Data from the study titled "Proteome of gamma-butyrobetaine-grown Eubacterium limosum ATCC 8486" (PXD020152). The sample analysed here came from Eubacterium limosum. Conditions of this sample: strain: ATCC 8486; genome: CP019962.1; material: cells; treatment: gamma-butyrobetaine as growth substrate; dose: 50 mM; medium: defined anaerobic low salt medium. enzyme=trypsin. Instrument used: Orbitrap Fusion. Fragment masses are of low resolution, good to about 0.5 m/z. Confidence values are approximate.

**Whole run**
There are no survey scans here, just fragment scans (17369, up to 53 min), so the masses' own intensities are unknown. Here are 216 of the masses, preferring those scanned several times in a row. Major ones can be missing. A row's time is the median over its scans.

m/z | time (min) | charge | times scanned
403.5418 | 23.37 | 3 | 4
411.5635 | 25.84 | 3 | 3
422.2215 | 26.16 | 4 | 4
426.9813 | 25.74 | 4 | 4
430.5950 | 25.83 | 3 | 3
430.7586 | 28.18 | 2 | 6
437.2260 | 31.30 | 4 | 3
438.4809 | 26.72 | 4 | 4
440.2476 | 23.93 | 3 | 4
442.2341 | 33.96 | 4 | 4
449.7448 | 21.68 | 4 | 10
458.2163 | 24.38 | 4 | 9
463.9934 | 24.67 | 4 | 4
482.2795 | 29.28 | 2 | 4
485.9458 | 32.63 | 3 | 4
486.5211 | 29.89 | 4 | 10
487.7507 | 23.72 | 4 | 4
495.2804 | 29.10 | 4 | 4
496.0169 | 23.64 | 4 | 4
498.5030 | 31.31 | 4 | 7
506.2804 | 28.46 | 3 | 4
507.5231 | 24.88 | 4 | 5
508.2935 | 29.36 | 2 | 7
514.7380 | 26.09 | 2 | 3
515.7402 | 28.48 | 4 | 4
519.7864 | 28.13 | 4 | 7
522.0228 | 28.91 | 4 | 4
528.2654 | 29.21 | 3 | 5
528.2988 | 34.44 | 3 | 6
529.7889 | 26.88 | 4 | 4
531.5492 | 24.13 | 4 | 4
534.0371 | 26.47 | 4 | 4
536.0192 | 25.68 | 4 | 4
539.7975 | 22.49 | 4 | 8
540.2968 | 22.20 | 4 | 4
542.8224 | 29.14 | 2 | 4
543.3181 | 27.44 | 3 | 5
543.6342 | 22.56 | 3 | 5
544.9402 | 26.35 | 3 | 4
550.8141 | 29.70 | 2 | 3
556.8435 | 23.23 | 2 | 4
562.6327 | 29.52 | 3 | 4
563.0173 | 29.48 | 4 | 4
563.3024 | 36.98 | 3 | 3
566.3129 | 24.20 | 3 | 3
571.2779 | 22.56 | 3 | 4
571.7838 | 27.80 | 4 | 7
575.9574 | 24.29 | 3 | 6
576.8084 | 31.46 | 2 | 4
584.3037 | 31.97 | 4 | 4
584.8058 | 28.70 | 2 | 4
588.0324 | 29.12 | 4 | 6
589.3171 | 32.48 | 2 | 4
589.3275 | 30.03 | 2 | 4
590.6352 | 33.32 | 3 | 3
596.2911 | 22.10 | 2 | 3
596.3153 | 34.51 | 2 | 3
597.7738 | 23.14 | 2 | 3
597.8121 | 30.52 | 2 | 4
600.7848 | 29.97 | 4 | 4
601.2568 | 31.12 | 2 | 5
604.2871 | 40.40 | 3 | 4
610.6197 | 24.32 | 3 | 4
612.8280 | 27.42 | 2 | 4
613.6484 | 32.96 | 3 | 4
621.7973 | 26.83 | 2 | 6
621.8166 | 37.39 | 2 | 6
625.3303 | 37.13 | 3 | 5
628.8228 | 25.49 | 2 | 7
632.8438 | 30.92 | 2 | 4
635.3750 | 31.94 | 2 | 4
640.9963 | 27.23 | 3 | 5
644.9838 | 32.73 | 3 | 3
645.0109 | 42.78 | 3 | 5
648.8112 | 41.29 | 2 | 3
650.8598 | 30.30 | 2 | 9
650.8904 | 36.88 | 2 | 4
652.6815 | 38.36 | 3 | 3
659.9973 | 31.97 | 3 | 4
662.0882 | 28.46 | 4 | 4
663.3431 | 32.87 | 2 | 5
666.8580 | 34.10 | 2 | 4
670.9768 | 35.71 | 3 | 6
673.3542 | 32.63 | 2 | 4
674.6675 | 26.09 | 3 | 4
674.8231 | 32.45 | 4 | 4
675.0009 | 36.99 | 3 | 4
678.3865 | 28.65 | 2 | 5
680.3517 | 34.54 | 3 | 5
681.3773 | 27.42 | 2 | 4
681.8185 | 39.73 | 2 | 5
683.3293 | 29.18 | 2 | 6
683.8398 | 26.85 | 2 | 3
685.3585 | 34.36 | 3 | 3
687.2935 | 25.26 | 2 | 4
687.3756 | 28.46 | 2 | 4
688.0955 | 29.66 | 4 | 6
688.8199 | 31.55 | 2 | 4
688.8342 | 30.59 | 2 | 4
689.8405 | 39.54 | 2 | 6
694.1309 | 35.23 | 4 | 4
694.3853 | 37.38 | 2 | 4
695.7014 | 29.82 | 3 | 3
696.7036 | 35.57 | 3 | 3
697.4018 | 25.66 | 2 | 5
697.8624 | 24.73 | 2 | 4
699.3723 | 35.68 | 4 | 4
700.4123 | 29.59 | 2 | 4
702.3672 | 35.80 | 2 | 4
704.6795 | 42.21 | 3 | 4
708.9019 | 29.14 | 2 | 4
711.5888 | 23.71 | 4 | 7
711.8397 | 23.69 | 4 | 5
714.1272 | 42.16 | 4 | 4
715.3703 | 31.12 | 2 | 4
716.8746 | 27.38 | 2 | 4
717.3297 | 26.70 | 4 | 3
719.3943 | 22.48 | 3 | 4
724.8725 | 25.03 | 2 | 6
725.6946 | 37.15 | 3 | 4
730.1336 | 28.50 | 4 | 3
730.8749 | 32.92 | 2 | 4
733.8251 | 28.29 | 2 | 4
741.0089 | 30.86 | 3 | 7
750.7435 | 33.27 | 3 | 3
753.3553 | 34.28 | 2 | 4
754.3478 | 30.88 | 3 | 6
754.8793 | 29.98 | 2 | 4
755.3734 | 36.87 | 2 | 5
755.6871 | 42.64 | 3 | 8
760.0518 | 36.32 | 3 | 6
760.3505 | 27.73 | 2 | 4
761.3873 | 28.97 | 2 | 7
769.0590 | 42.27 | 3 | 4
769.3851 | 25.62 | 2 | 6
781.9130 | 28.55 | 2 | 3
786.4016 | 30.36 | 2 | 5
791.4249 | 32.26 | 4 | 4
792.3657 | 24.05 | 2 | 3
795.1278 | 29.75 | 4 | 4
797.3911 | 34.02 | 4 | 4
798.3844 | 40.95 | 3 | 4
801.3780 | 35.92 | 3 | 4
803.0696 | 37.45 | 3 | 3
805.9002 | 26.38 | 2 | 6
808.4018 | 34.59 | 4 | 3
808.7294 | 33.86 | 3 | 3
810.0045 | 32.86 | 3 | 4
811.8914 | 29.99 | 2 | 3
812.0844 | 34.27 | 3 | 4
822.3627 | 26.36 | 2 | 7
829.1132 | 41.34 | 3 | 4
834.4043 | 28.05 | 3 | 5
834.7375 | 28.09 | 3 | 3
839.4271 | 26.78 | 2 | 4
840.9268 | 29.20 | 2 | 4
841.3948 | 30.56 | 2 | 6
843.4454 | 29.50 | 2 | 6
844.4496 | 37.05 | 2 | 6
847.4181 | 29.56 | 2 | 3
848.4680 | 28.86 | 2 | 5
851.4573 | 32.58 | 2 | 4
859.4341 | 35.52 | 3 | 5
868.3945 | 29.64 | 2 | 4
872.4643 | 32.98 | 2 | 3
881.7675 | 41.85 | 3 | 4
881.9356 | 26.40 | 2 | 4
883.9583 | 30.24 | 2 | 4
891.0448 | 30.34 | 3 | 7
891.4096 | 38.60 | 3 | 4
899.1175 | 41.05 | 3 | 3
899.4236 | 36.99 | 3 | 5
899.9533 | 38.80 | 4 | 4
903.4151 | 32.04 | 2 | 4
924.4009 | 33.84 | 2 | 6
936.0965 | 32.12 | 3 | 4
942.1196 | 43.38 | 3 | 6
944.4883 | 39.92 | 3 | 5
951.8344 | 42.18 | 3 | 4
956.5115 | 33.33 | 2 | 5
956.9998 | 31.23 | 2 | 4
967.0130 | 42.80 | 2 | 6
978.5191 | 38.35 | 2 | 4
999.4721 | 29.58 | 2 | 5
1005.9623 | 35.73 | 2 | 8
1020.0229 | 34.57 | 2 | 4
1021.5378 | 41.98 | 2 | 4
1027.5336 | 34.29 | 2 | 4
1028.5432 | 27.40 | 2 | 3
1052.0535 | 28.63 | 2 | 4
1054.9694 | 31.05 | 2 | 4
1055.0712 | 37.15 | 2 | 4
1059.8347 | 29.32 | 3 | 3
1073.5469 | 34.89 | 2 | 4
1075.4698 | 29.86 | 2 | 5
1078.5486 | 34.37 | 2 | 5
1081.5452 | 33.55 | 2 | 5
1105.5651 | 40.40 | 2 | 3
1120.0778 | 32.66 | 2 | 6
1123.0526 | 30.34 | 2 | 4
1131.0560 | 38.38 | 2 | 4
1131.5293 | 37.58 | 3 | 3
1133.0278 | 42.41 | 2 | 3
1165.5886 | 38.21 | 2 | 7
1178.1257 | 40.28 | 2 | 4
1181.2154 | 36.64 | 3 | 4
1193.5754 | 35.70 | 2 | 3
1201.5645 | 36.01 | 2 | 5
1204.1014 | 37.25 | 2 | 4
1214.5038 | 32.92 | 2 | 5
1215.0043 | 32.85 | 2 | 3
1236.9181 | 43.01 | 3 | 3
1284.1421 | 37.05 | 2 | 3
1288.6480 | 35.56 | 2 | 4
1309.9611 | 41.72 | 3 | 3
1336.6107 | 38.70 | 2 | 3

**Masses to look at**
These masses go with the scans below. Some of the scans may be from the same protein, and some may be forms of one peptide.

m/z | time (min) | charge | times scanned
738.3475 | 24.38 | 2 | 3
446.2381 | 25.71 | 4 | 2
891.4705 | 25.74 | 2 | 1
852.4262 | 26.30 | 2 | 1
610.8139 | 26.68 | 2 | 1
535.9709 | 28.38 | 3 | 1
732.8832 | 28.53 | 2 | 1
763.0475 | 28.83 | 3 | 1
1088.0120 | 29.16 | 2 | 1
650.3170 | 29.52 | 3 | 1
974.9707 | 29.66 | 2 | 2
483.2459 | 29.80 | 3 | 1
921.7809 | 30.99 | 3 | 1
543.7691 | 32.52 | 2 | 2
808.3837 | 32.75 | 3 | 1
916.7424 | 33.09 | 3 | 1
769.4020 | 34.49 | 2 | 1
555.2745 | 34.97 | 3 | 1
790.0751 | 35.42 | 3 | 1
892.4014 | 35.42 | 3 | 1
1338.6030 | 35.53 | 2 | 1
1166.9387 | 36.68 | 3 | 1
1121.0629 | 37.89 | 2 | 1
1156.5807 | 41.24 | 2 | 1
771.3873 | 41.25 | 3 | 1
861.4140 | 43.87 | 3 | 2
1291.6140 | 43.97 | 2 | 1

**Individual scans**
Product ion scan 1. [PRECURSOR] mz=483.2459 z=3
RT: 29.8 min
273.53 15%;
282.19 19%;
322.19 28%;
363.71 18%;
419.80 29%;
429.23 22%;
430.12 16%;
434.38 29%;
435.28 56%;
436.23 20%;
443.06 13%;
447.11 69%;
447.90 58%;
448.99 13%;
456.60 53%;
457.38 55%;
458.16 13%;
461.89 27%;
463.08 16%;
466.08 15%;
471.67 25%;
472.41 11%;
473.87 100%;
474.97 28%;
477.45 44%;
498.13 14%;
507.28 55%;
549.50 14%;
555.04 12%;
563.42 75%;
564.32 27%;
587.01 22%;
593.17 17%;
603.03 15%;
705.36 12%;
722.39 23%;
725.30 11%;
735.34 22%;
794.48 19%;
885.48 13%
Fragment ions: y2+ +FR 322.19, y3+ +I 435.28, y4+ +Q 563.42, y4++ 282.19, y5++ +Y 363.71, b6+ 722.39, b7+ +Y 885.48, b8++ +Q 507.28, b7-H2O++ 434.38, b9-H2O++ 555.04, p-H2O+++ 477.45, y3+ isotope 436.23, y4+ isotope 564.32
First choice: KLDYDSYQIFR
Match probability: 90%
Next best: none close

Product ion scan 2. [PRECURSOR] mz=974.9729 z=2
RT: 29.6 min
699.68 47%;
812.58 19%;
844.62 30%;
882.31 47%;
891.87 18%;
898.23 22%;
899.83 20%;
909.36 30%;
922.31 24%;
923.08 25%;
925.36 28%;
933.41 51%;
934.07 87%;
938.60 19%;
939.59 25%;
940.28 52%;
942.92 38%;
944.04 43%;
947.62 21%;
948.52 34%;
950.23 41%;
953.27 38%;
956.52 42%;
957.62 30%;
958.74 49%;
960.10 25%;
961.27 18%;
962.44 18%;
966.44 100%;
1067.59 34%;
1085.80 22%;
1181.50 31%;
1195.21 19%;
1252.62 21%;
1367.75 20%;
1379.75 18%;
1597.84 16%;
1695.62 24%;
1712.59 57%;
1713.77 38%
Fragment ions: y6+ 812.58, y7+ +P 909.36, y8+ +G 966.44, y9+ +T 1067.59, y10+ +N 1181.50, y11+ +A 1252.62, y14+ +AC[Carbamidomethyl]N 1597.84, y15+ +D 1712.59, b8+ 882.31, y15-NH3+ 1695.62, y15+ isotope 1713.77
First choice: HVDAC[Carbamidomethyl]NANTGPIFLTYR
Match probability: 99%
Next best: none close

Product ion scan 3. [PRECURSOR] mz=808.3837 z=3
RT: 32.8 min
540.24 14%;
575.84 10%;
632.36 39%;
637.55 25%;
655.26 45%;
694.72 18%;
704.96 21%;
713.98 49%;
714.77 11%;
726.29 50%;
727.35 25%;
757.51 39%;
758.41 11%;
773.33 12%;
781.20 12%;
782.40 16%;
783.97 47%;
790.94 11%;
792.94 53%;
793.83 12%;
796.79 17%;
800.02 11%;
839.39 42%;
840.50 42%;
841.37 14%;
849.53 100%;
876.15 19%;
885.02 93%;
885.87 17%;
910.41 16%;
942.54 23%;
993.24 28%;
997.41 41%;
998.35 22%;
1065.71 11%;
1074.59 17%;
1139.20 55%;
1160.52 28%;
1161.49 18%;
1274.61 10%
Fragment ions: y4+ 540.24, y5+ +D 655.26, y6+ +A 726.29, y7+ +L 839.39, y8+ +A 910.41, y9+ +S 997.41, y10+ +Y 1160.52, y11++ +L 637.55, y12++ +D 694.72, b11++ 575.84, b12++ +L 632.36, b13++ +Y 713.98, b14++ +S 757.51, b15++ +A 792.94, b16++ +L 849.53, b17++ +A 885.02, b18++ +D 942.54, b19++ +T 993.24, b20++ +Y 1074.59, b21++ +E 1139.20, b13-H2O++ 704.96, b15-H2O++ 783.97, b20-H2O++ 1065.71, y6+ isotope 727.35, y9+ isotope 998.35, y10+ isotope 1161.49
First choice: NHEVSPIGSNDLYSALADTYEK
Match probability: 99%
Next best: none close

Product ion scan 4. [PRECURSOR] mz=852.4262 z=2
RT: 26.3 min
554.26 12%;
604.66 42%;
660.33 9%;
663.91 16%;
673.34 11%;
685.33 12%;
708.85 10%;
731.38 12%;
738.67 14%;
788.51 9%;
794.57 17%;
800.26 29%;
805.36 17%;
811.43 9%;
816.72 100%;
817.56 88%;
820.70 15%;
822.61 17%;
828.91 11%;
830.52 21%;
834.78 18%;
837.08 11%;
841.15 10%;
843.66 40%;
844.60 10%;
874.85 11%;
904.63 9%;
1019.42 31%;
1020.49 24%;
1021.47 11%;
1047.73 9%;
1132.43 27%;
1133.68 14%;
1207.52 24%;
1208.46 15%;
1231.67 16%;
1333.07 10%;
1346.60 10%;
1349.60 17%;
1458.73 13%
Fragment ions: y7+ 805.36, y8+ +V 904.63, y9+ +D 1019.42, y10+ +I 1132.43, y11+ +V 1231.67, y13++ +ET 731.38, b7+ 685.33, b8+ +D 800.26, b14+ 1458.73, y6-NH3+ 660.33, b6-H2O+ 554.26, p-H2O++ 843.66, y9+ isotope 1020.49
First choice: NAGETVIDVQQSTDVK
Match probability: 99%
Next best: none close

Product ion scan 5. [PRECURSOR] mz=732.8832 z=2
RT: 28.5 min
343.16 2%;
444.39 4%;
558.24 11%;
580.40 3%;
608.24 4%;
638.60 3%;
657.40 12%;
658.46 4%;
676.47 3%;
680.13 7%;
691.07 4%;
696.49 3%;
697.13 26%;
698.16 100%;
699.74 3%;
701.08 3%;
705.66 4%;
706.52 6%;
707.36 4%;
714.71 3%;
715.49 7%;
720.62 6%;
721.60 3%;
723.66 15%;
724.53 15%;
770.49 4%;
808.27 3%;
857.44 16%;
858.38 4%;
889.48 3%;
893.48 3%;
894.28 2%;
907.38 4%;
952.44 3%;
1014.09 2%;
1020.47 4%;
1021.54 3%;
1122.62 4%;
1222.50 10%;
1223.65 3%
Fragment ions: y3+ +PVK 343.16, y4+ +T 444.39, y5+ +N 558.24, y6+ +V 657.40, y7+ +L 770.49, y8+ +S 857.44, y9+ +Y 1020.47, y11+ +DS 1222.50, y12++ +E 676.47, b5+ 608.24, b7+ +SL 808.27, b8+ +V 907.38, b10+ +NT 1122.62, b8-H2O+ 889.48, p-H2O++ 723.66, y6+ isotope 658.46, y8+ isotope 858.38, y11+ isotope 1223.65
First choice: LEDSYSLVNTPVK
Match probability: 99%
Next best: none close

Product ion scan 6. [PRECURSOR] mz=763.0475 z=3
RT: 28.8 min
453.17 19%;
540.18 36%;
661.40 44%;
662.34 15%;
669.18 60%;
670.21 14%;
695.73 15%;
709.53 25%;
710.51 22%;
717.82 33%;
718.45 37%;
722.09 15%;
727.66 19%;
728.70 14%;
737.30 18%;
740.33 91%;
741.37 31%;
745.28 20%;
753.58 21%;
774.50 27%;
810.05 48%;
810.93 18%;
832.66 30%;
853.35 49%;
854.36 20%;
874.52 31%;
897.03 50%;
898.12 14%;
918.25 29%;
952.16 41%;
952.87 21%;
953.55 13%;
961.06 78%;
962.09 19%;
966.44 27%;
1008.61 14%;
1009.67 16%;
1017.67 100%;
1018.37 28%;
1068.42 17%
Fragment ions: y3+ +YDR 453.17, y4+ +S 540.18, y5+ +E 669.18, y6+ +A 740.33, y7+ +L 853.35, y8+ +I 966.44, y12++ 695.73, y15++ +TTA 832.66, y16++ +E 897.03, y17++ +Q 961.06, y18++ +I 1017.67, b13++ 661.40, b14++ +I 717.82, b15++ +L 774.50, b16++ +A 810.05, b17++ +E 874.52, b18++ +S 918.25, y18-H2O++ 1008.61, y5+ isotope 670.21, y6+ isotope 741.37, y7+ isotope 854.36
First choice: GPVIQETTAEHSAILAESYDR
Match probability: 99%
Next best: none close

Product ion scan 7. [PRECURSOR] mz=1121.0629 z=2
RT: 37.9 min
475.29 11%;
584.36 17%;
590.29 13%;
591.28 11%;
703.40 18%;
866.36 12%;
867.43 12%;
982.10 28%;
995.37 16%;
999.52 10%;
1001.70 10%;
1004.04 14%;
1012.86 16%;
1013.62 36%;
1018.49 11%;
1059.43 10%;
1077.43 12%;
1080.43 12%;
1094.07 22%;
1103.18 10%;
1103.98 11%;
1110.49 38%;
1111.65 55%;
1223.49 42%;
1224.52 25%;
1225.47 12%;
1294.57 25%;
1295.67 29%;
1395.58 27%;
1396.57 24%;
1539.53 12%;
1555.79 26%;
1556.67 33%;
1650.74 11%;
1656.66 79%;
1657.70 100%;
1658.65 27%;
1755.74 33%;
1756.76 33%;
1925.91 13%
Fragment ions: y4+ 475.29, y5+ +D 590.29, y6+ +L 703.40, y7+ +Y 866.36, y8+ +E 995.37, y9+ +D 1110.49, y10+ +I 1223.49, y11+ +A 1294.57, y12+ +T 1395.58, y13+ +C[Carbamidomethyl] 1555.79, y14+ +T 1656.66, y15+ +V 1755.74, y17+ +GL 1925.91, y18++ +V 1012.86, y19++ +Q 1077.43, b6+ 584.36, b15+ 1650.74, y18-H2O++ 1004.04, b10-H2O+ 999.52, p-H2O++ 1111.65, y10+ isotope 1224.52, y12+ isotope 1396.57, y14+ isotope 1657.70, y15+ isotope 1756.76
First choice: SQVGLVTC[Carbamidomethyl]TAIDEYLDNTIK picked at isotope +1
Match probability: 99%
Next best: none close

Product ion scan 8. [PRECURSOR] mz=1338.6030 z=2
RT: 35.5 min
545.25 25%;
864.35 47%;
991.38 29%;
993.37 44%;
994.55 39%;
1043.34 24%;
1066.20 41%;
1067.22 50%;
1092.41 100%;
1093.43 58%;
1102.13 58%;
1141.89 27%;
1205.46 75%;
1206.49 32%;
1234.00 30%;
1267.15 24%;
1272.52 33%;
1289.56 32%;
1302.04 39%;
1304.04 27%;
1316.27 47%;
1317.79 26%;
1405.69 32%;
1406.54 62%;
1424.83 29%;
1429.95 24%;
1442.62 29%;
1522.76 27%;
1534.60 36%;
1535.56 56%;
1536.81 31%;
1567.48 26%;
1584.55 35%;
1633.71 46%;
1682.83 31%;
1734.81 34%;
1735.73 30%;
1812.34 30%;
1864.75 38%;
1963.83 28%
Fragment ions: y7+ 864.35, y8+ +E 993.37, y9+ +V 1092.41, y10+ +I 1205.46, y12+ +AE 1405.69, y13+ +E 1534.60, y14+ +V 1633.71, y15+ +T 1734.81, y19++ 1066.20, b6+ 545.25, b17+ 1682.83, a15+ 1442.62, y9+ isotope 1093.43, y10+ isotope 1206.49, y15+ isotope 1735.73
First choice: AEMAAAPAVETVEAEIVEDDQDDEK picked at isotope +1
Match probability: 90%
Next best: none close

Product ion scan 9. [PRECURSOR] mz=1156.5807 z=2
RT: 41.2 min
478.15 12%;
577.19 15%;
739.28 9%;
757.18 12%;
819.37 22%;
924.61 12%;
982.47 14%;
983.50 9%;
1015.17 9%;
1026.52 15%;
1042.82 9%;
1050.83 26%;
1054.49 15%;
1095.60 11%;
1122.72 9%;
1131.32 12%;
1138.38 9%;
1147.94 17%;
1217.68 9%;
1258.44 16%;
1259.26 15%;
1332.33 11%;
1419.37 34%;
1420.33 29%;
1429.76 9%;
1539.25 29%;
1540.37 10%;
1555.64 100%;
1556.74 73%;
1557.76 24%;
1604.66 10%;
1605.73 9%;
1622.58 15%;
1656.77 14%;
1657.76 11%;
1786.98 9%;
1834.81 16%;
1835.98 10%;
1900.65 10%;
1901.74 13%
Fragment ions: y4+ 478.15, y5+ +V 577.19, y7+ +EL 819.37, y8+ +Y 982.47, y9+ +L 1095.60, y10+ +Y 1258.44, y13+ +PSL 1555.64, y14+ +T 1656.77, y16+ +DE 1900.65, y17++ +Q 1015.17, y18++ +A 1050.83, b7+ 757.18, b10+ +PSL 1054.49, b11+ +Y 1217.68, b14+ +LYE 1622.58, b16+ +LV 1834.81, b7-H2O+ 739.28, b14-H2O+ 1604.66, a10+ 1026.52, y8+ isotope 983.50, y10+ isotope 1259.26, y13+ isotope 1556.74, y14+ isotope 1657.76, b16+ isotope 1835.98, y16+ isotope 1901.74
First choice: VIAQDETPSLYLYELVMDGR
Match probability: 99%
Next best: none close

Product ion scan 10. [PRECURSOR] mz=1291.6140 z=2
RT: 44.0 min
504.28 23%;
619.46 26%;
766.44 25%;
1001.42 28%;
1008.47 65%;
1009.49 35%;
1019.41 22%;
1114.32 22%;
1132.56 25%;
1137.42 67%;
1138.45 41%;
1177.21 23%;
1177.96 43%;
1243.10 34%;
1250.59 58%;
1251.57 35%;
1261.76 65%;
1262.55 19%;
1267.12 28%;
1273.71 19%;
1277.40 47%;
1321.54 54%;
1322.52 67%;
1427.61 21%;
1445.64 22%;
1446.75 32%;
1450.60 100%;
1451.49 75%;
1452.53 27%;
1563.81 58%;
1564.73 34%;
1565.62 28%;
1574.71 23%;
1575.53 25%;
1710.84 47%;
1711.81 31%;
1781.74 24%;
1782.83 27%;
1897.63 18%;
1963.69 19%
Fragment ions: y4+ 504.28, y5+ +D 619.46, y6+ +F 766.44, y8+ +NQ 1008.47, y9+ +E 1137.42, y10+ +L 1250.59, y11+ +A 1321.54, y12+ +E 1450.60, y13+ +I 1563.81, y14+ +F 1710.84, y15+ +A 1781.74, y21++ 1177.96, b10+ 1019.41, b11+ +I 1132.56, b12+ +E 1261.76, b14+ +AL 1445.64, b15+ +E 1574.71, b18+ +NQF 1963.69, b10-H2O+ 1001.42, b14-H2O+ 1427.61, y8+ isotope 1009.49, y9+ isotope 1138.45, y10+ isotope 1251.57, y12+ isotope 1451.49, y13+ isotope 1564.73, b15+ isotope 1575.53, y14+ isotope 1711.81, y15+ isotope 1782.83
First choice: DLN[Deamidated]GLTADAFIEALENQFDVEEK
Match probability: 75%
Next best: something else [25%]

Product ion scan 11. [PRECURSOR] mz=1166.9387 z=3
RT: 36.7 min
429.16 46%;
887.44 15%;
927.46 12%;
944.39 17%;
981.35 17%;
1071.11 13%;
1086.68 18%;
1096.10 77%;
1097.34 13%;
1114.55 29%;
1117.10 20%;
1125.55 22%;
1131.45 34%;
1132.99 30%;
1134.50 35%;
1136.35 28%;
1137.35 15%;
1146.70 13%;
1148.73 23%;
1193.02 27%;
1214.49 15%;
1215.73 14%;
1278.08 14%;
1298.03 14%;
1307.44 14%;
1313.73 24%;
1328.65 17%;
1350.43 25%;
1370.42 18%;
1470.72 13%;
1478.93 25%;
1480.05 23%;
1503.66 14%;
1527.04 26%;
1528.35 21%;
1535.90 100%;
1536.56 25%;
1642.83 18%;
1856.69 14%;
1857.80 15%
Fragment ions: y4+ 429.16, y8+ 887.44, y10+ +VQ 1114.55, y15+ 1642.83, y24++ 1278.08, y25++ +A 1313.73, y26++ +L 1370.42, b9+ 944.39, b13+ 1328.65, b23++ 1193.02, b26++ +VQS 1350.43, b29++ +EEL 1535.90, b9-NH3+ 927.46, b22-H2O++ 1134.50, b29-H2O++ 1527.04, b28-H2O++ or b28-NH3++ 1470.72
First choice: FTSNPNVLAN[Deamidated]GIVEGQTISTLQVVQSEELPANK
Match probability: 80%
Next best: something else [20%]

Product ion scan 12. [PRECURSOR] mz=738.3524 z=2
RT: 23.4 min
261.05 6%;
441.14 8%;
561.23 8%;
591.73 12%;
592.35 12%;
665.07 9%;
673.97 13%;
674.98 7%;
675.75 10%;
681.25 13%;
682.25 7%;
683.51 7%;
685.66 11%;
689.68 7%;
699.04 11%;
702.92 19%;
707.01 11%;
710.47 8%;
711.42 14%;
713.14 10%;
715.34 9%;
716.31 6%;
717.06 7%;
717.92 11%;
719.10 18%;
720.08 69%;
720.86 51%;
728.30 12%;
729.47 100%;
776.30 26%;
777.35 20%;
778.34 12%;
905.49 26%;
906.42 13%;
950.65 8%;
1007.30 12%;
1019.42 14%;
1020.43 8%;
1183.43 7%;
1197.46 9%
Fragment ions: y5+ 561.23, y8+ +QDT 905.49, b4-NH3+ 441.14, b6-H2O+ 681.25, p-H2O++ 729.47, y8+ isotope 906.42
First choice: QEEAIQDTSEAVR
Match probability: 90%
Next best: none close

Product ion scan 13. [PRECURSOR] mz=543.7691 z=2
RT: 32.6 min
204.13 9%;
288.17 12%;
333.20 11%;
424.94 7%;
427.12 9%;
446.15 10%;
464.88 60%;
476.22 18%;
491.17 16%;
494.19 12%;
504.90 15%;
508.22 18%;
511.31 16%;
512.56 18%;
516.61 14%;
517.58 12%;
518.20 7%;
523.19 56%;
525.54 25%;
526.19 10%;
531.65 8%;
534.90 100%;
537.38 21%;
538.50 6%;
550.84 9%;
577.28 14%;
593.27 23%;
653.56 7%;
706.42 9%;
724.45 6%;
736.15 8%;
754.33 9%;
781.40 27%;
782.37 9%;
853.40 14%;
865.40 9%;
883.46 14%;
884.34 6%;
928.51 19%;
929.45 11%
Fragment ions: y2+ +GK 204.13, y3+ +E 333.20, y4+ +L 446.15, y5+ +F 593.27, y6+ +M 724.45, y7+ +G 781.40, y8+ +F 928.51, y8++ 464.88, b5+ 494.19, b7+ +FL 754.33, b8+ +E 883.46, y6-H2O+ 706.42, b3-H2O+ 288.17, b5-H2O+ 476.22, b8-H2O+ 865.40, p-H2O++ 534.90, y7+ isotope 782.37, b8+ isotope 884.34, y8+ isotope 929.45
First choice: GTFGMFLEGK
Match probability: 99%
Next best: none close

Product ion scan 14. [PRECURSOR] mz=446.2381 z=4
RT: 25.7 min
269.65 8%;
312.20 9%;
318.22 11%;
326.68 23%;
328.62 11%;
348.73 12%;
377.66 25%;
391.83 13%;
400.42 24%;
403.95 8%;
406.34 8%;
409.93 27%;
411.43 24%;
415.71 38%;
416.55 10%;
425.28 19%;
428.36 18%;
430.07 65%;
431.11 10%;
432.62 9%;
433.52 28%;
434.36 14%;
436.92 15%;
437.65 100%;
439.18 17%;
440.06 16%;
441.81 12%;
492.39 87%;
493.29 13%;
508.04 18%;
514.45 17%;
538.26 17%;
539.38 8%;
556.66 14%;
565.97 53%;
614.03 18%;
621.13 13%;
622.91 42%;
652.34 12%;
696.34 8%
Fragment ions: y3+ +IHR 425.28, y6+ +DGV 696.34, y7++ +D 406.34, y9++ +TA 492.39, y10++ +F 565.97, y11++ +N 622.91, y11+++ 415.71, b4+ 439.18, b5+ +V 538.26, b5++ 269.65, b6+ +N 652.34, b6++ 326.68, b7++ +F 400.42, y2+ or a3+ 312.20, b5+ isotope 539.38
First choice: NKPVVNFTADDGVIHR
Match probability: 99%
Next best: none close

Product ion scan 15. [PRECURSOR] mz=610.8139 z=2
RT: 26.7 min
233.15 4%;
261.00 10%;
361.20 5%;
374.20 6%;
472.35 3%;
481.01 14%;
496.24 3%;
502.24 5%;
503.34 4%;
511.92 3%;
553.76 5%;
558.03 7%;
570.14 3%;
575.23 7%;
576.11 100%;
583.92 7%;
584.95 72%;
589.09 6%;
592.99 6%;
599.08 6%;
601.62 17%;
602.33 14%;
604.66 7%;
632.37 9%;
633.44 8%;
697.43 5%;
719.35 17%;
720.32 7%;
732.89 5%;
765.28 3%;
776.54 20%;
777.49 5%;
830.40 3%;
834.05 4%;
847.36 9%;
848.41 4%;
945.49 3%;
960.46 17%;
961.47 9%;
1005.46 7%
Fragment ions: y3+ +TIK 361.20, y5+ +DV 575.23, y6+ +G 632.37, y7+ +S 719.35, y8+ +Q 847.36, y9+ +L 960.46, y9++ 481.01, b2+ +ME 261.00, b3+ +L 374.20, b4+ +Q 502.24, b5+ +S 589.09, y8-NH3+ 830.40, a2+ 233.15, p-H2O++ 601.62, y7+ isotope 720.32, y8+ isotope 848.41
First choice: MELQSGDVTIK
Match probability: 99%
Next best: none close

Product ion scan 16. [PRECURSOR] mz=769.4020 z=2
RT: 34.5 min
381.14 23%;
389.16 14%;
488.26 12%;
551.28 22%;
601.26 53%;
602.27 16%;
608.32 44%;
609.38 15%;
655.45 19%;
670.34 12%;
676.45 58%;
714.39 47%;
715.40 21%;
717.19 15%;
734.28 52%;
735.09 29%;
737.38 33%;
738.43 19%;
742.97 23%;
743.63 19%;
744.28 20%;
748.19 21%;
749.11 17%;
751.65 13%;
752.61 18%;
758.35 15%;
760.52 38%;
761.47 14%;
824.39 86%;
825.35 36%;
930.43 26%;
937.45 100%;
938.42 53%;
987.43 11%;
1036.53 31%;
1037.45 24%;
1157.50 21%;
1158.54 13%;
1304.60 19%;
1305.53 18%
Fragment ions: y3+ +FSK 381.14, y5+ +GL 551.28, y6+ +G 608.32, y7+ +E 737.38, y8+ +S 824.39, y9+ +L 937.45, y10+ +V 1036.53, y12++ +C[Carbamidomethyl]L 655.45, b3+ +IDC[Carbamidomethyl] 389.16, b5+ +LV 601.26, b6+ +L 714.39, b8+ +SE 930.43, b9+ +G 987.43, b11+ +GL 1157.50, b12+ +F 1304.60, p-H2O++ 760.52, b5+ isotope 602.27, y6+ isotope 609.38, b6+ isotope 715.40, y7+ isotope 738.43, y8+ isotope 825.35, y9+ isotope 938.42, y10+ isotope 1037.45, b11+ isotope 1158.54, b12+ isotope 1305.53
First choice: IDC[Carbamidomethyl]LVLSEGGLFSK
Match probability: 99%
Next best: none close

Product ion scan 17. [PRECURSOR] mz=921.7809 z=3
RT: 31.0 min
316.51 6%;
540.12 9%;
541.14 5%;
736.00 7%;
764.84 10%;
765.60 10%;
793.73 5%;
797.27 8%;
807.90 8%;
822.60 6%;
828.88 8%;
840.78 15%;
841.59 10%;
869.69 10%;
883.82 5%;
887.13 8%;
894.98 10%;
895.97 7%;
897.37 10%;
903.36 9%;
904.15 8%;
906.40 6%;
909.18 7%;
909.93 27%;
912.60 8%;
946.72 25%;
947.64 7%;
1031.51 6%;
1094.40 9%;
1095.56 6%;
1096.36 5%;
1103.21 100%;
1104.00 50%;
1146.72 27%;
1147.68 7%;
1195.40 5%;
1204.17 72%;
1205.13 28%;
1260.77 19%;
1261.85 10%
Fragment ions: y17++ 946.72, y20++ +PSE 1103.21, y20+++ 736.00, y21++ +S 1146.72, y21+++ 764.84, y22++ +D 1204.17, y23++ +I 1260.77, y23+++ 840.78, y16-H2O++ 887.13, y22-H2O+++ 797.27, b5-H2O+ 540.12, y20-H2O++ or y20-NH3++ 1094.40
First choice: ELIDSPSETINEEIAEGDSTTDIKR picked at isotope +1
Match probability: 90%
Next best: none close

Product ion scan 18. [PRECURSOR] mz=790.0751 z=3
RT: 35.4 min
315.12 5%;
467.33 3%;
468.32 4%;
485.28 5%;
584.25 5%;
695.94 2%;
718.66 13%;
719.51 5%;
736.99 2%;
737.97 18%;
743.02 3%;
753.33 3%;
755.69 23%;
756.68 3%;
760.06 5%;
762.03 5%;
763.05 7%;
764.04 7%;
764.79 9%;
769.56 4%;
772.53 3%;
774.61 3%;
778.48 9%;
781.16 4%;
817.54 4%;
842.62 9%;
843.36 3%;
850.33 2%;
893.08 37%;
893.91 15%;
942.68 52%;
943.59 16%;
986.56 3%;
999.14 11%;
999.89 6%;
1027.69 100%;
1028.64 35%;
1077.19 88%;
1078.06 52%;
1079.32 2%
Fragment ions: y14++ 842.62, y15++ +T 893.08, y16++ +V 942.68, y17++ +L 999.14, y18++ +G 1027.69, y19++ +V 1077.19, b3+ +SQV 315.12, b5+ +GL 485.28, b6+ +V 584.25, b14++ 769.56, b5-H2O+ 467.33, b5-NH3+ 468.32, y19+++ or y6+ 718.66
First choice: SQVGLVTC[Carbamidomethyl]TAIDEYLDNTIKK
Match probability: 90%
Next best: none close

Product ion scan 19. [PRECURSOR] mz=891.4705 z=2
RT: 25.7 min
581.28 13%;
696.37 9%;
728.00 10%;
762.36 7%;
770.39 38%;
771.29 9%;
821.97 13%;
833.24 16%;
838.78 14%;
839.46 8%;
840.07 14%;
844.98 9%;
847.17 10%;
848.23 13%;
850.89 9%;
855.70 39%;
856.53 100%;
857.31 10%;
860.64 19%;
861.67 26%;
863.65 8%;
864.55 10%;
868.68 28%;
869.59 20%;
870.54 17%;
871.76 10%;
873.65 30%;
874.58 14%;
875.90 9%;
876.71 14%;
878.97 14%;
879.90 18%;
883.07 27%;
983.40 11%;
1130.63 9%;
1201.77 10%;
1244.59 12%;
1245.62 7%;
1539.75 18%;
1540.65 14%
Fragment ions: y5+ 581.28, y6+ +D 696.37, y9+ +TAD 983.40, y10+ +F 1130.63, y11+ +N 1244.59, y14+ +PVV 1539.75, y14++ 770.39, b11+ 1201.77, y11+ isotope 1245.62, y14+ isotope 1540.65
First choice: NKPVVNFTADDGVIHR
Match probability: 90%
Next best: none close

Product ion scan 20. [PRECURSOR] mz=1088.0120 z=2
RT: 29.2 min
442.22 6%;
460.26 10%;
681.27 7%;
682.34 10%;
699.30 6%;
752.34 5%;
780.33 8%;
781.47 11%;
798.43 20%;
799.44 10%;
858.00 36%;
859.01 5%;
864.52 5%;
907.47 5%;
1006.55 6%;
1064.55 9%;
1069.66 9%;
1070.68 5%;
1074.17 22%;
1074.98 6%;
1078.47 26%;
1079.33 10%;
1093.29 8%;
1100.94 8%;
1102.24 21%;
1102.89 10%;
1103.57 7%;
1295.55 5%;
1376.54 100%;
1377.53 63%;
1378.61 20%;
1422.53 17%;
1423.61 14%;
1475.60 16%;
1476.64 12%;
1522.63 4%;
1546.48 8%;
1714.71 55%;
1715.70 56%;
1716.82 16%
Fragment ions: y7+ 864.52, y9+ +AA 1006.55, y10+ +S 1093.29, y13+ +PDA 1376.54, y14+ +V 1475.60, y15+ +A 1546.48, y17+ +PA 1714.71, y17++ 858.00, y18++ +V 907.47, b4+ 460.26, b7+ +PAA 699.30, b8+ +V 798.43, b4-H2O+ 442.22, b7-H2O+ 681.27, b7-NH3+ 682.34, b8-H2O+ 780.33, b8-NH3+ 781.47, b11-NH3+ 1064.55, b15-NH3+ 1422.53, p-H2O++ 1078.47, b8+ isotope 799.44, y13+ isotope 1377.53, b15-NH3+ isotope 1423.61, y14+ isotope 1476.64, y17+ isotope 1715.70
First choice: QTMVPAAVPDASAAEVC[Carbamidomethyl]EEAK picked at isotope +1
Match probability: 90%
Next best: none close

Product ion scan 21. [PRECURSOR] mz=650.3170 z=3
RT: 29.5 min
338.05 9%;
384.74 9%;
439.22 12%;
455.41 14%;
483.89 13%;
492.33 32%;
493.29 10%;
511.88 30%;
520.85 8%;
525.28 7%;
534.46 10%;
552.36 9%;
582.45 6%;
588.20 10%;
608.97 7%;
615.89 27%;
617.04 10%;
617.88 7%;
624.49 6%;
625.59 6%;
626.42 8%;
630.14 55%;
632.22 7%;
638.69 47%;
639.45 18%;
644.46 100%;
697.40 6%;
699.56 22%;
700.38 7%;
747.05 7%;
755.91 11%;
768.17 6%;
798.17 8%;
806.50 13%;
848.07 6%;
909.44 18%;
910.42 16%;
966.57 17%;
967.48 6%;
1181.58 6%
The same neutral mass as scan 2, at another charge and at about the same time. The peaks in common include that scan's y7+, y8+ and y10+.
Fragment ions: y2+ +YR 338.05, y3+ +T 439.22, y4+ +L 552.36, y7+ +PIF 909.44, y7++ 455.41, y8+ +G 966.57, y9++ +T 534.46, y10+ +N 1181.58, b6+ 697.40, b7+ +A 768.17, b7++ 384.74, b9++ +NT 492.33, b10++ +G 520.85, b14++ 755.91, b15++ +T 806.50, y9-H2O++ 525.28, y10-H2O++ 582.45, y15-H2O++ 848.07, b10-H2O++ 511.88, b14-H2O++ 747.05, b13++ or y5+ 699.56, p-H2O+++ 644.46, y8+ isotope 967.48
First choice: HVDAC[Carbamidomethyl]NANTGPIFLTYR
Match probability: 99%
Next best: none close

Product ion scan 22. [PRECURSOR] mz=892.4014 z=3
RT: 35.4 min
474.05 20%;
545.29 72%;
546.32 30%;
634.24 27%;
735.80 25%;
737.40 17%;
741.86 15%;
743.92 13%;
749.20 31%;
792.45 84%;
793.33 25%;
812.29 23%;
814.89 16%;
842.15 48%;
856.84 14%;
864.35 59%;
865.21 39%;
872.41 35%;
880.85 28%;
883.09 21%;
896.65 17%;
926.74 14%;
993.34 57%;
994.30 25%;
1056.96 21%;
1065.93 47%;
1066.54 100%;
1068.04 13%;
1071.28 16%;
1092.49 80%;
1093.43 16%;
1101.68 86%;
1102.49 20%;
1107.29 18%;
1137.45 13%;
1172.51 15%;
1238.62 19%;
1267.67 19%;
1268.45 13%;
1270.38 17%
Fragment ions: y5+ 634.24, y6+ +D 749.20, y7+ +D 864.35, y8+ +E 993.34, y9+ +V 1092.49, y19++ 1065.93, y20++ +A 1101.68, y21++ +A 1137.45, y22++ +A 1172.51, b5+ 474.05, b6+ +A 545.29, b9+ +PAV 812.29, b13+ 1270.38, b15++ +AE 735.80, b16++ +I 792.45, b17++ +V 842.15, y19-H2O++ 1056.96, b6+ isotope 546.32, y7+ isotope 865.21, y8+ isotope 994.30, y9+ isotope 1093.43
First choice: AEMAAAPAVETVEAEIVEDDQDDEK
Match probability: 90%
Next best: none close

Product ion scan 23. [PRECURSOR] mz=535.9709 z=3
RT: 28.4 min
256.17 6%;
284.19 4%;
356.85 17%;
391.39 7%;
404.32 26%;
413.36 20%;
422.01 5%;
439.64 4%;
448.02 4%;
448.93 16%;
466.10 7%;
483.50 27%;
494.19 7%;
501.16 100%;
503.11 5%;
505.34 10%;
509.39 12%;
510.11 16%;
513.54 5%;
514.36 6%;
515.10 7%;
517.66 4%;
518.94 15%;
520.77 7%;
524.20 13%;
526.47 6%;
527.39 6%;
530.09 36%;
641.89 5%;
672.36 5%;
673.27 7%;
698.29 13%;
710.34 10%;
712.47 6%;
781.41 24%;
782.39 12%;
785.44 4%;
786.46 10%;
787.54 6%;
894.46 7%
Fragment ions: y6+ 710.34, y7+ +A 781.41, y7++ 391.39, y8+ +L 894.46, y8++ 448.02, b6+ 712.47, b6++ 356.85, b7++ +L 413.36, b8++ +A 448.93, b7-H2O++ 404.32, b9-H2O++ 483.50, b10-H2O++ 518.94, p-H2O+++ 530.09, y7+ isotope 782.39
First choice: RIINNTLASAYLEK
Match probability: 90%
Next best: none close

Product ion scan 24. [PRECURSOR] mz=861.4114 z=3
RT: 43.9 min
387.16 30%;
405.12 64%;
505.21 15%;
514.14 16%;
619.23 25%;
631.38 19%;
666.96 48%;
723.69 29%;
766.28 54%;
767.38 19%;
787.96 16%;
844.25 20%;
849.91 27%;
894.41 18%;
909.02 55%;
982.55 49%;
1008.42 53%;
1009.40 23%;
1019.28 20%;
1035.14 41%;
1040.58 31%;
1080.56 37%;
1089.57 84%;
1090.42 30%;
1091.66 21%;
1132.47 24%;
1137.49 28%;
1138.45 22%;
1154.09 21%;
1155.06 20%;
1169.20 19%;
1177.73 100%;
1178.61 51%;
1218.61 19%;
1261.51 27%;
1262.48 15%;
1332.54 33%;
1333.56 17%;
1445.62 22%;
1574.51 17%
Fragment ions: y3+ +EEK 405.12, y5+ +DV 619.23, y6+ +F 766.28, y7+ +Q 894.41, y8+ +N 1008.42, y8++ 505.21, y9+ +E 1137.49, y18++ 1035.14, y21++ +N[Deamidated]GL 1177.73, b5+ 514.14, b10+ 1019.28, b11+ +I 1132.47, b12+ +E 1261.51, b12++ 631.38, b13+ +A 1332.54, b13++ 666.96, b14+ +L 1445.62, b14++ 723.69, b15++ +E 787.96, b17++ +NQ 909.02, b18++ +F 982.55, b20++ +DV 1089.57, b21++ +E 1154.09, b22++ +E 1218.61, y3-H2O+ 387.16, b20-H2O++ 1080.56, y6+ isotope 767.38, y8+ isotope 1009.40, y9+ isotope 1138.45, b12+ isotope 1262.48, b13+ isotope 1333.56
First choice: DLN[Deamidated]GLTADAFIEALENQFDVEEK
Match probability: 90%
Next best: none close

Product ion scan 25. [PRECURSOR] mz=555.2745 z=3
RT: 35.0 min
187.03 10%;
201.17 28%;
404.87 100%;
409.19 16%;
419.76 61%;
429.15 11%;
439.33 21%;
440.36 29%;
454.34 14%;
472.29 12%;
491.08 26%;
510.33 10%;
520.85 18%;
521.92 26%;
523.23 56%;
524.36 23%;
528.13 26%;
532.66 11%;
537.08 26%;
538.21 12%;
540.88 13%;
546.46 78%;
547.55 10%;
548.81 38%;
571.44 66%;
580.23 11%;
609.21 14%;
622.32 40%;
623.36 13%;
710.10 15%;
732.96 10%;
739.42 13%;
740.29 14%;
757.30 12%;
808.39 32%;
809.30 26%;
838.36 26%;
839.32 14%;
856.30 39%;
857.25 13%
Fragment ions: y3+ +YAR 409.19, y4+ +N 523.23, y5+ +V 622.32, y6+ +W 808.39, y6++ 404.87, y7++ +V 454.34, b7+ 757.30, b8+ +V 856.30, b8++ 429.15, b9++ +W 521.92, b10++ +V 571.44, b12++ +NY 710.10, b7-NH3+ 740.29, b8-H2O+ 838.36, b8-H2O++ 419.76, y4+ isotope 524.36, y5+ isotope 623.36, b8-H2O+ isotope 839.32, b8+ isotope 857.25
First choice: NPESDLTVWVNYAR
Match probability: 90%
Next best: none close

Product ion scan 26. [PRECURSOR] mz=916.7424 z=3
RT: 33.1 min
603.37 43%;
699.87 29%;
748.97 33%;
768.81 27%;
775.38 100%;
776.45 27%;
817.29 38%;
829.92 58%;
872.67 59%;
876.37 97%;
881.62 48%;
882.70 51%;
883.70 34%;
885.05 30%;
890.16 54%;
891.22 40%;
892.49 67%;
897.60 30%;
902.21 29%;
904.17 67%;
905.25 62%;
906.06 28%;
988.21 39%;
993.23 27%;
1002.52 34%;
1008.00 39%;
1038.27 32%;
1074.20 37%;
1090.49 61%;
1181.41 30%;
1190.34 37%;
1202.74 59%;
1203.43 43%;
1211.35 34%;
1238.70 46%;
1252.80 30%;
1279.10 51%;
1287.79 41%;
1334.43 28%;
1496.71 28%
Fragment ions: y5+ 603.37, y7+ +TA 775.38, y9+ +WE 1090.49, y12+ +YNE 1496.71, y12++ 748.97, b10+ 1252.80, b13++ +YNE 829.92, b16++ +WET 1038.27, b19++ +AEE 1202.74, b21++ +AV 1287.79, y7+ isotope 776.45
First choice: QETMKDENLYYNEWETAEEAVR
Match probability: 90%
Next best: none close

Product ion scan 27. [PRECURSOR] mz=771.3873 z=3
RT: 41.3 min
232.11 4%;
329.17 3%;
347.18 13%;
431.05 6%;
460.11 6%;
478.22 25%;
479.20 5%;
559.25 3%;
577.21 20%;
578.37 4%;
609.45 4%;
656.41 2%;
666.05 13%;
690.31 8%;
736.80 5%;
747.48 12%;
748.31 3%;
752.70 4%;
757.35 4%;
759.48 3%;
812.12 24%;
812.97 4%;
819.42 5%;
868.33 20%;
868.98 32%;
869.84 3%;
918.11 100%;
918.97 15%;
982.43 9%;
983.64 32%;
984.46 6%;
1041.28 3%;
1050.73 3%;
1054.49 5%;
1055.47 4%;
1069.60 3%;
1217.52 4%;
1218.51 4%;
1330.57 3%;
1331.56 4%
Same neutral mass as scan 9, at another charge and at about the same time. The peaks in common include that scan's b7+, b10+, b11+, y4+, y5+, y7+, y8+ and y18++.
Fragment ions: y2+ +GR 232.11, y3+ +D 347.18, y4+ +M 478.22, y5+ +V 577.21, y6+ +L 690.31, y7+ +E 819.42, y8+ +Y 982.43, y18++ 1050.73, b6+ 656.41, b7+ +T 757.35, b10+ +PSL 1054.49, b11+ +Y 1217.52, b11++ 609.45, b12+ +L 1330.57, b12++ 666.05, b13++ +Y 747.48, b14++ +E 812.12, b15++ +L 868.33, b16++ +V 918.11, b17++ +M 983.64, b19++ +DG 1069.60, y3-H2O+ 329.17, y4-H2O+ 460.11, y5-H2O+ 559.25, y4+ isotope 479.20, y5+ isotope 578.37, b10+ isotope 1055.47
First choice: VIAQDETPSLYLYELVMDGR
Match probability: 99%
Next best: none close

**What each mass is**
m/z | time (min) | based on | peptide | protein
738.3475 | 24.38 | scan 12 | QEEAIQDTSEAVR | Carbohydrate-binding domain-containing protein (A0AAC9QXG8)
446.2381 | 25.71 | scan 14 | NKPVVNFTADDGVIHR | DUF1015 domain-containing protein (A0AAC9W1J9)
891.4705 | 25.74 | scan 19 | NKPVVNFTADDGVIHR | DUF1015 domain-containing protein (A0AAC9W1J9)
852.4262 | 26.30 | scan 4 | NAGETVIDVQQSTDVK | Carbohydrate-binding domain-containing protein (A0AAC9QXG8)
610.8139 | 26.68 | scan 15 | MELQSGDVTIK | accB
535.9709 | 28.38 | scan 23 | RIINNTLASAYLEK | Tetratricopeptide repeat protein (A0A6N3GDY1)
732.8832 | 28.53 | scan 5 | LEDSYSLVNTPVK | PRC-barrel domain-containing protein (A0AAC9QTM1)
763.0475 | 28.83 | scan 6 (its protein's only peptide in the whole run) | GPVIQETTAEHSAILAESYDR | Uncharacterized protein (A0AAC9QSZ7) (rests on one peptide)
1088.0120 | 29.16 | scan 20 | QTMVPAAVPDASAAEVC[Carbamidomethyl]EEAK picked at isotope +1 | accB
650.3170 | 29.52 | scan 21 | HVDAC[Carbamidomethyl]NANTGPIFLTYR | DUF1015 domain-containing protein (A0AAC9W1J9)
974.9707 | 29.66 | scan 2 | HVDAC[Carbamidomethyl]NANTGPIFLTYR | DUF1015 domain-containing protein (A0AAC9W1J9)
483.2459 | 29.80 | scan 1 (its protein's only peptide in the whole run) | KLDYDSYQIFR | MurR/RpiR family transcriptional regulator (A0AAC9QS02) (rests on one peptide)
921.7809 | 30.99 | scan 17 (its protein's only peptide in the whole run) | ELIDSPSETINEEIAEGDSTTDIKR picked at isotope +1 | MurR/RpiR family transcriptional regulator (A0AAC9QS02) (rests on one peptide)
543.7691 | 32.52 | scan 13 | GTFGMFLEGK | DUF1015 domain-containing protein (A0AAC9W1J9)
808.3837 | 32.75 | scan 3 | NHEVSPIGSNDLYSALADTYEK | Tetratricopeptide repeat protein (A0A6N3GDY1)
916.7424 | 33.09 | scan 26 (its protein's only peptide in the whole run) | QETMKDENLYYNEWETAEEAVR | murE (rests on one peptide)
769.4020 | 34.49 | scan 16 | IDC[Carbamidomethyl]LVLSEGGLFSK | PRC-barrel domain-containing protein (A0AAC9QTM1)
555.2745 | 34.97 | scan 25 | NPESDLTVWVNYAR | Tetratricopeptide repeat protein (A0A6N3GDY1)
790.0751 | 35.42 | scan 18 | SQVGLVTC[Carbamidomethyl]TAIDEYLDNTIKK | DUF1015 domain-containing protein (A0AAC9W1J9)
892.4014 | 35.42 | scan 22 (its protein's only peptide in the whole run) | AEMAAAPAVETVEAEIVEDDQDDEK | DUF4064 domain-containing protein (A0AAC9W4L5) (rests on one peptide)
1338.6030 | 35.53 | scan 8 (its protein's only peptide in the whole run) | AEMAAAPAVETVEAEIVEDDQDDEK picked at isotope +1 | DUF4064 domain-containing protein (A0AAC9W4L5) (rests on one peptide)
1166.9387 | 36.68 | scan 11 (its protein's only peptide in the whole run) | FTSNPNVLAN[Deamidated]GIVEGQTISTLQVVQSEELPANK (uncertain) | Uncharacterized protein (A0AAC9QSZ7), if the peptide is right (rests on one peptide)
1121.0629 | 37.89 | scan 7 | SQVGLVTC[Carbamidomethyl]TAIDEYLDNTIK picked at isotope +1 | DUF1015 domain-containing protein (A0AAC9W1J9)
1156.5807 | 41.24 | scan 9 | VIAQDETPSLYLYELVMDGR | DUF1015 domain-containing protein (A0AAC9W1J9)
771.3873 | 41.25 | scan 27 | VIAQDETPSLYLYELVMDGR | DUF1015 domain-containing protein (A0AAC9W1J9)
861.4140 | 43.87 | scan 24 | DLN[Deamidated]GLTADAFIEALENQFDVEEK | DUF1015 domain-containing protein (A0AAC9W1J9)
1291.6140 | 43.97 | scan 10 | DLN[Deamidated]GLTADAFIEALENQFDVEEK (uncertain) | DUF1015 domain-containing protein (A0AAC9W1J9), if the peptide is right

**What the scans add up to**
- Scans 1 and 17: 2 peptides of MurR/RpiR family transcriptional regulator (B2M23_03395, A0AAC9QS02). These scans cover residues 58-68 and 74-98 of its 281 residues.
- Scans 2, 7, 9, 13, 14, 18, 19, 21, 24 and 27: 7 peptides of DUF1015 domain-containing protein (B2M23_00265, A0AAC9W1J9). These scans cover residues 81-121, 136-152, 167-182, 261-283 and 294-303 of its 413 residues. Scan 10 may belong here too.
- Scans 3, 23 and 25: 3 peptides of Tetratricopeptide repeat protein (ELLFYP34_03863, A0A6N3GDY1). These scans cover residues 106-119, 135-148 and 176-197 of its 230 residues.
- Scans 4 and 12: 2 peptides of Carbohydrate-binding domain-containing protein (B2M23_18470, A0AAC9QXG8). These scans cover residues 279-294 and 311-323 of its 364 residues.
- Scans 5 and 16: 2 peptides of PRC-barrel domain-containing protein (B2M23_07715, A0AAC9QTM1). These scans cover residues 33-46 and 83-95 of its 181 residues.
- Scans 15 and 20: 2 peptides of Biotin carboxyl carrier protein of acetyl-CoA carboxylase (accB, A0AAC9QW04). These scans cover residues 21-31 and 49-69 of its 149 residues.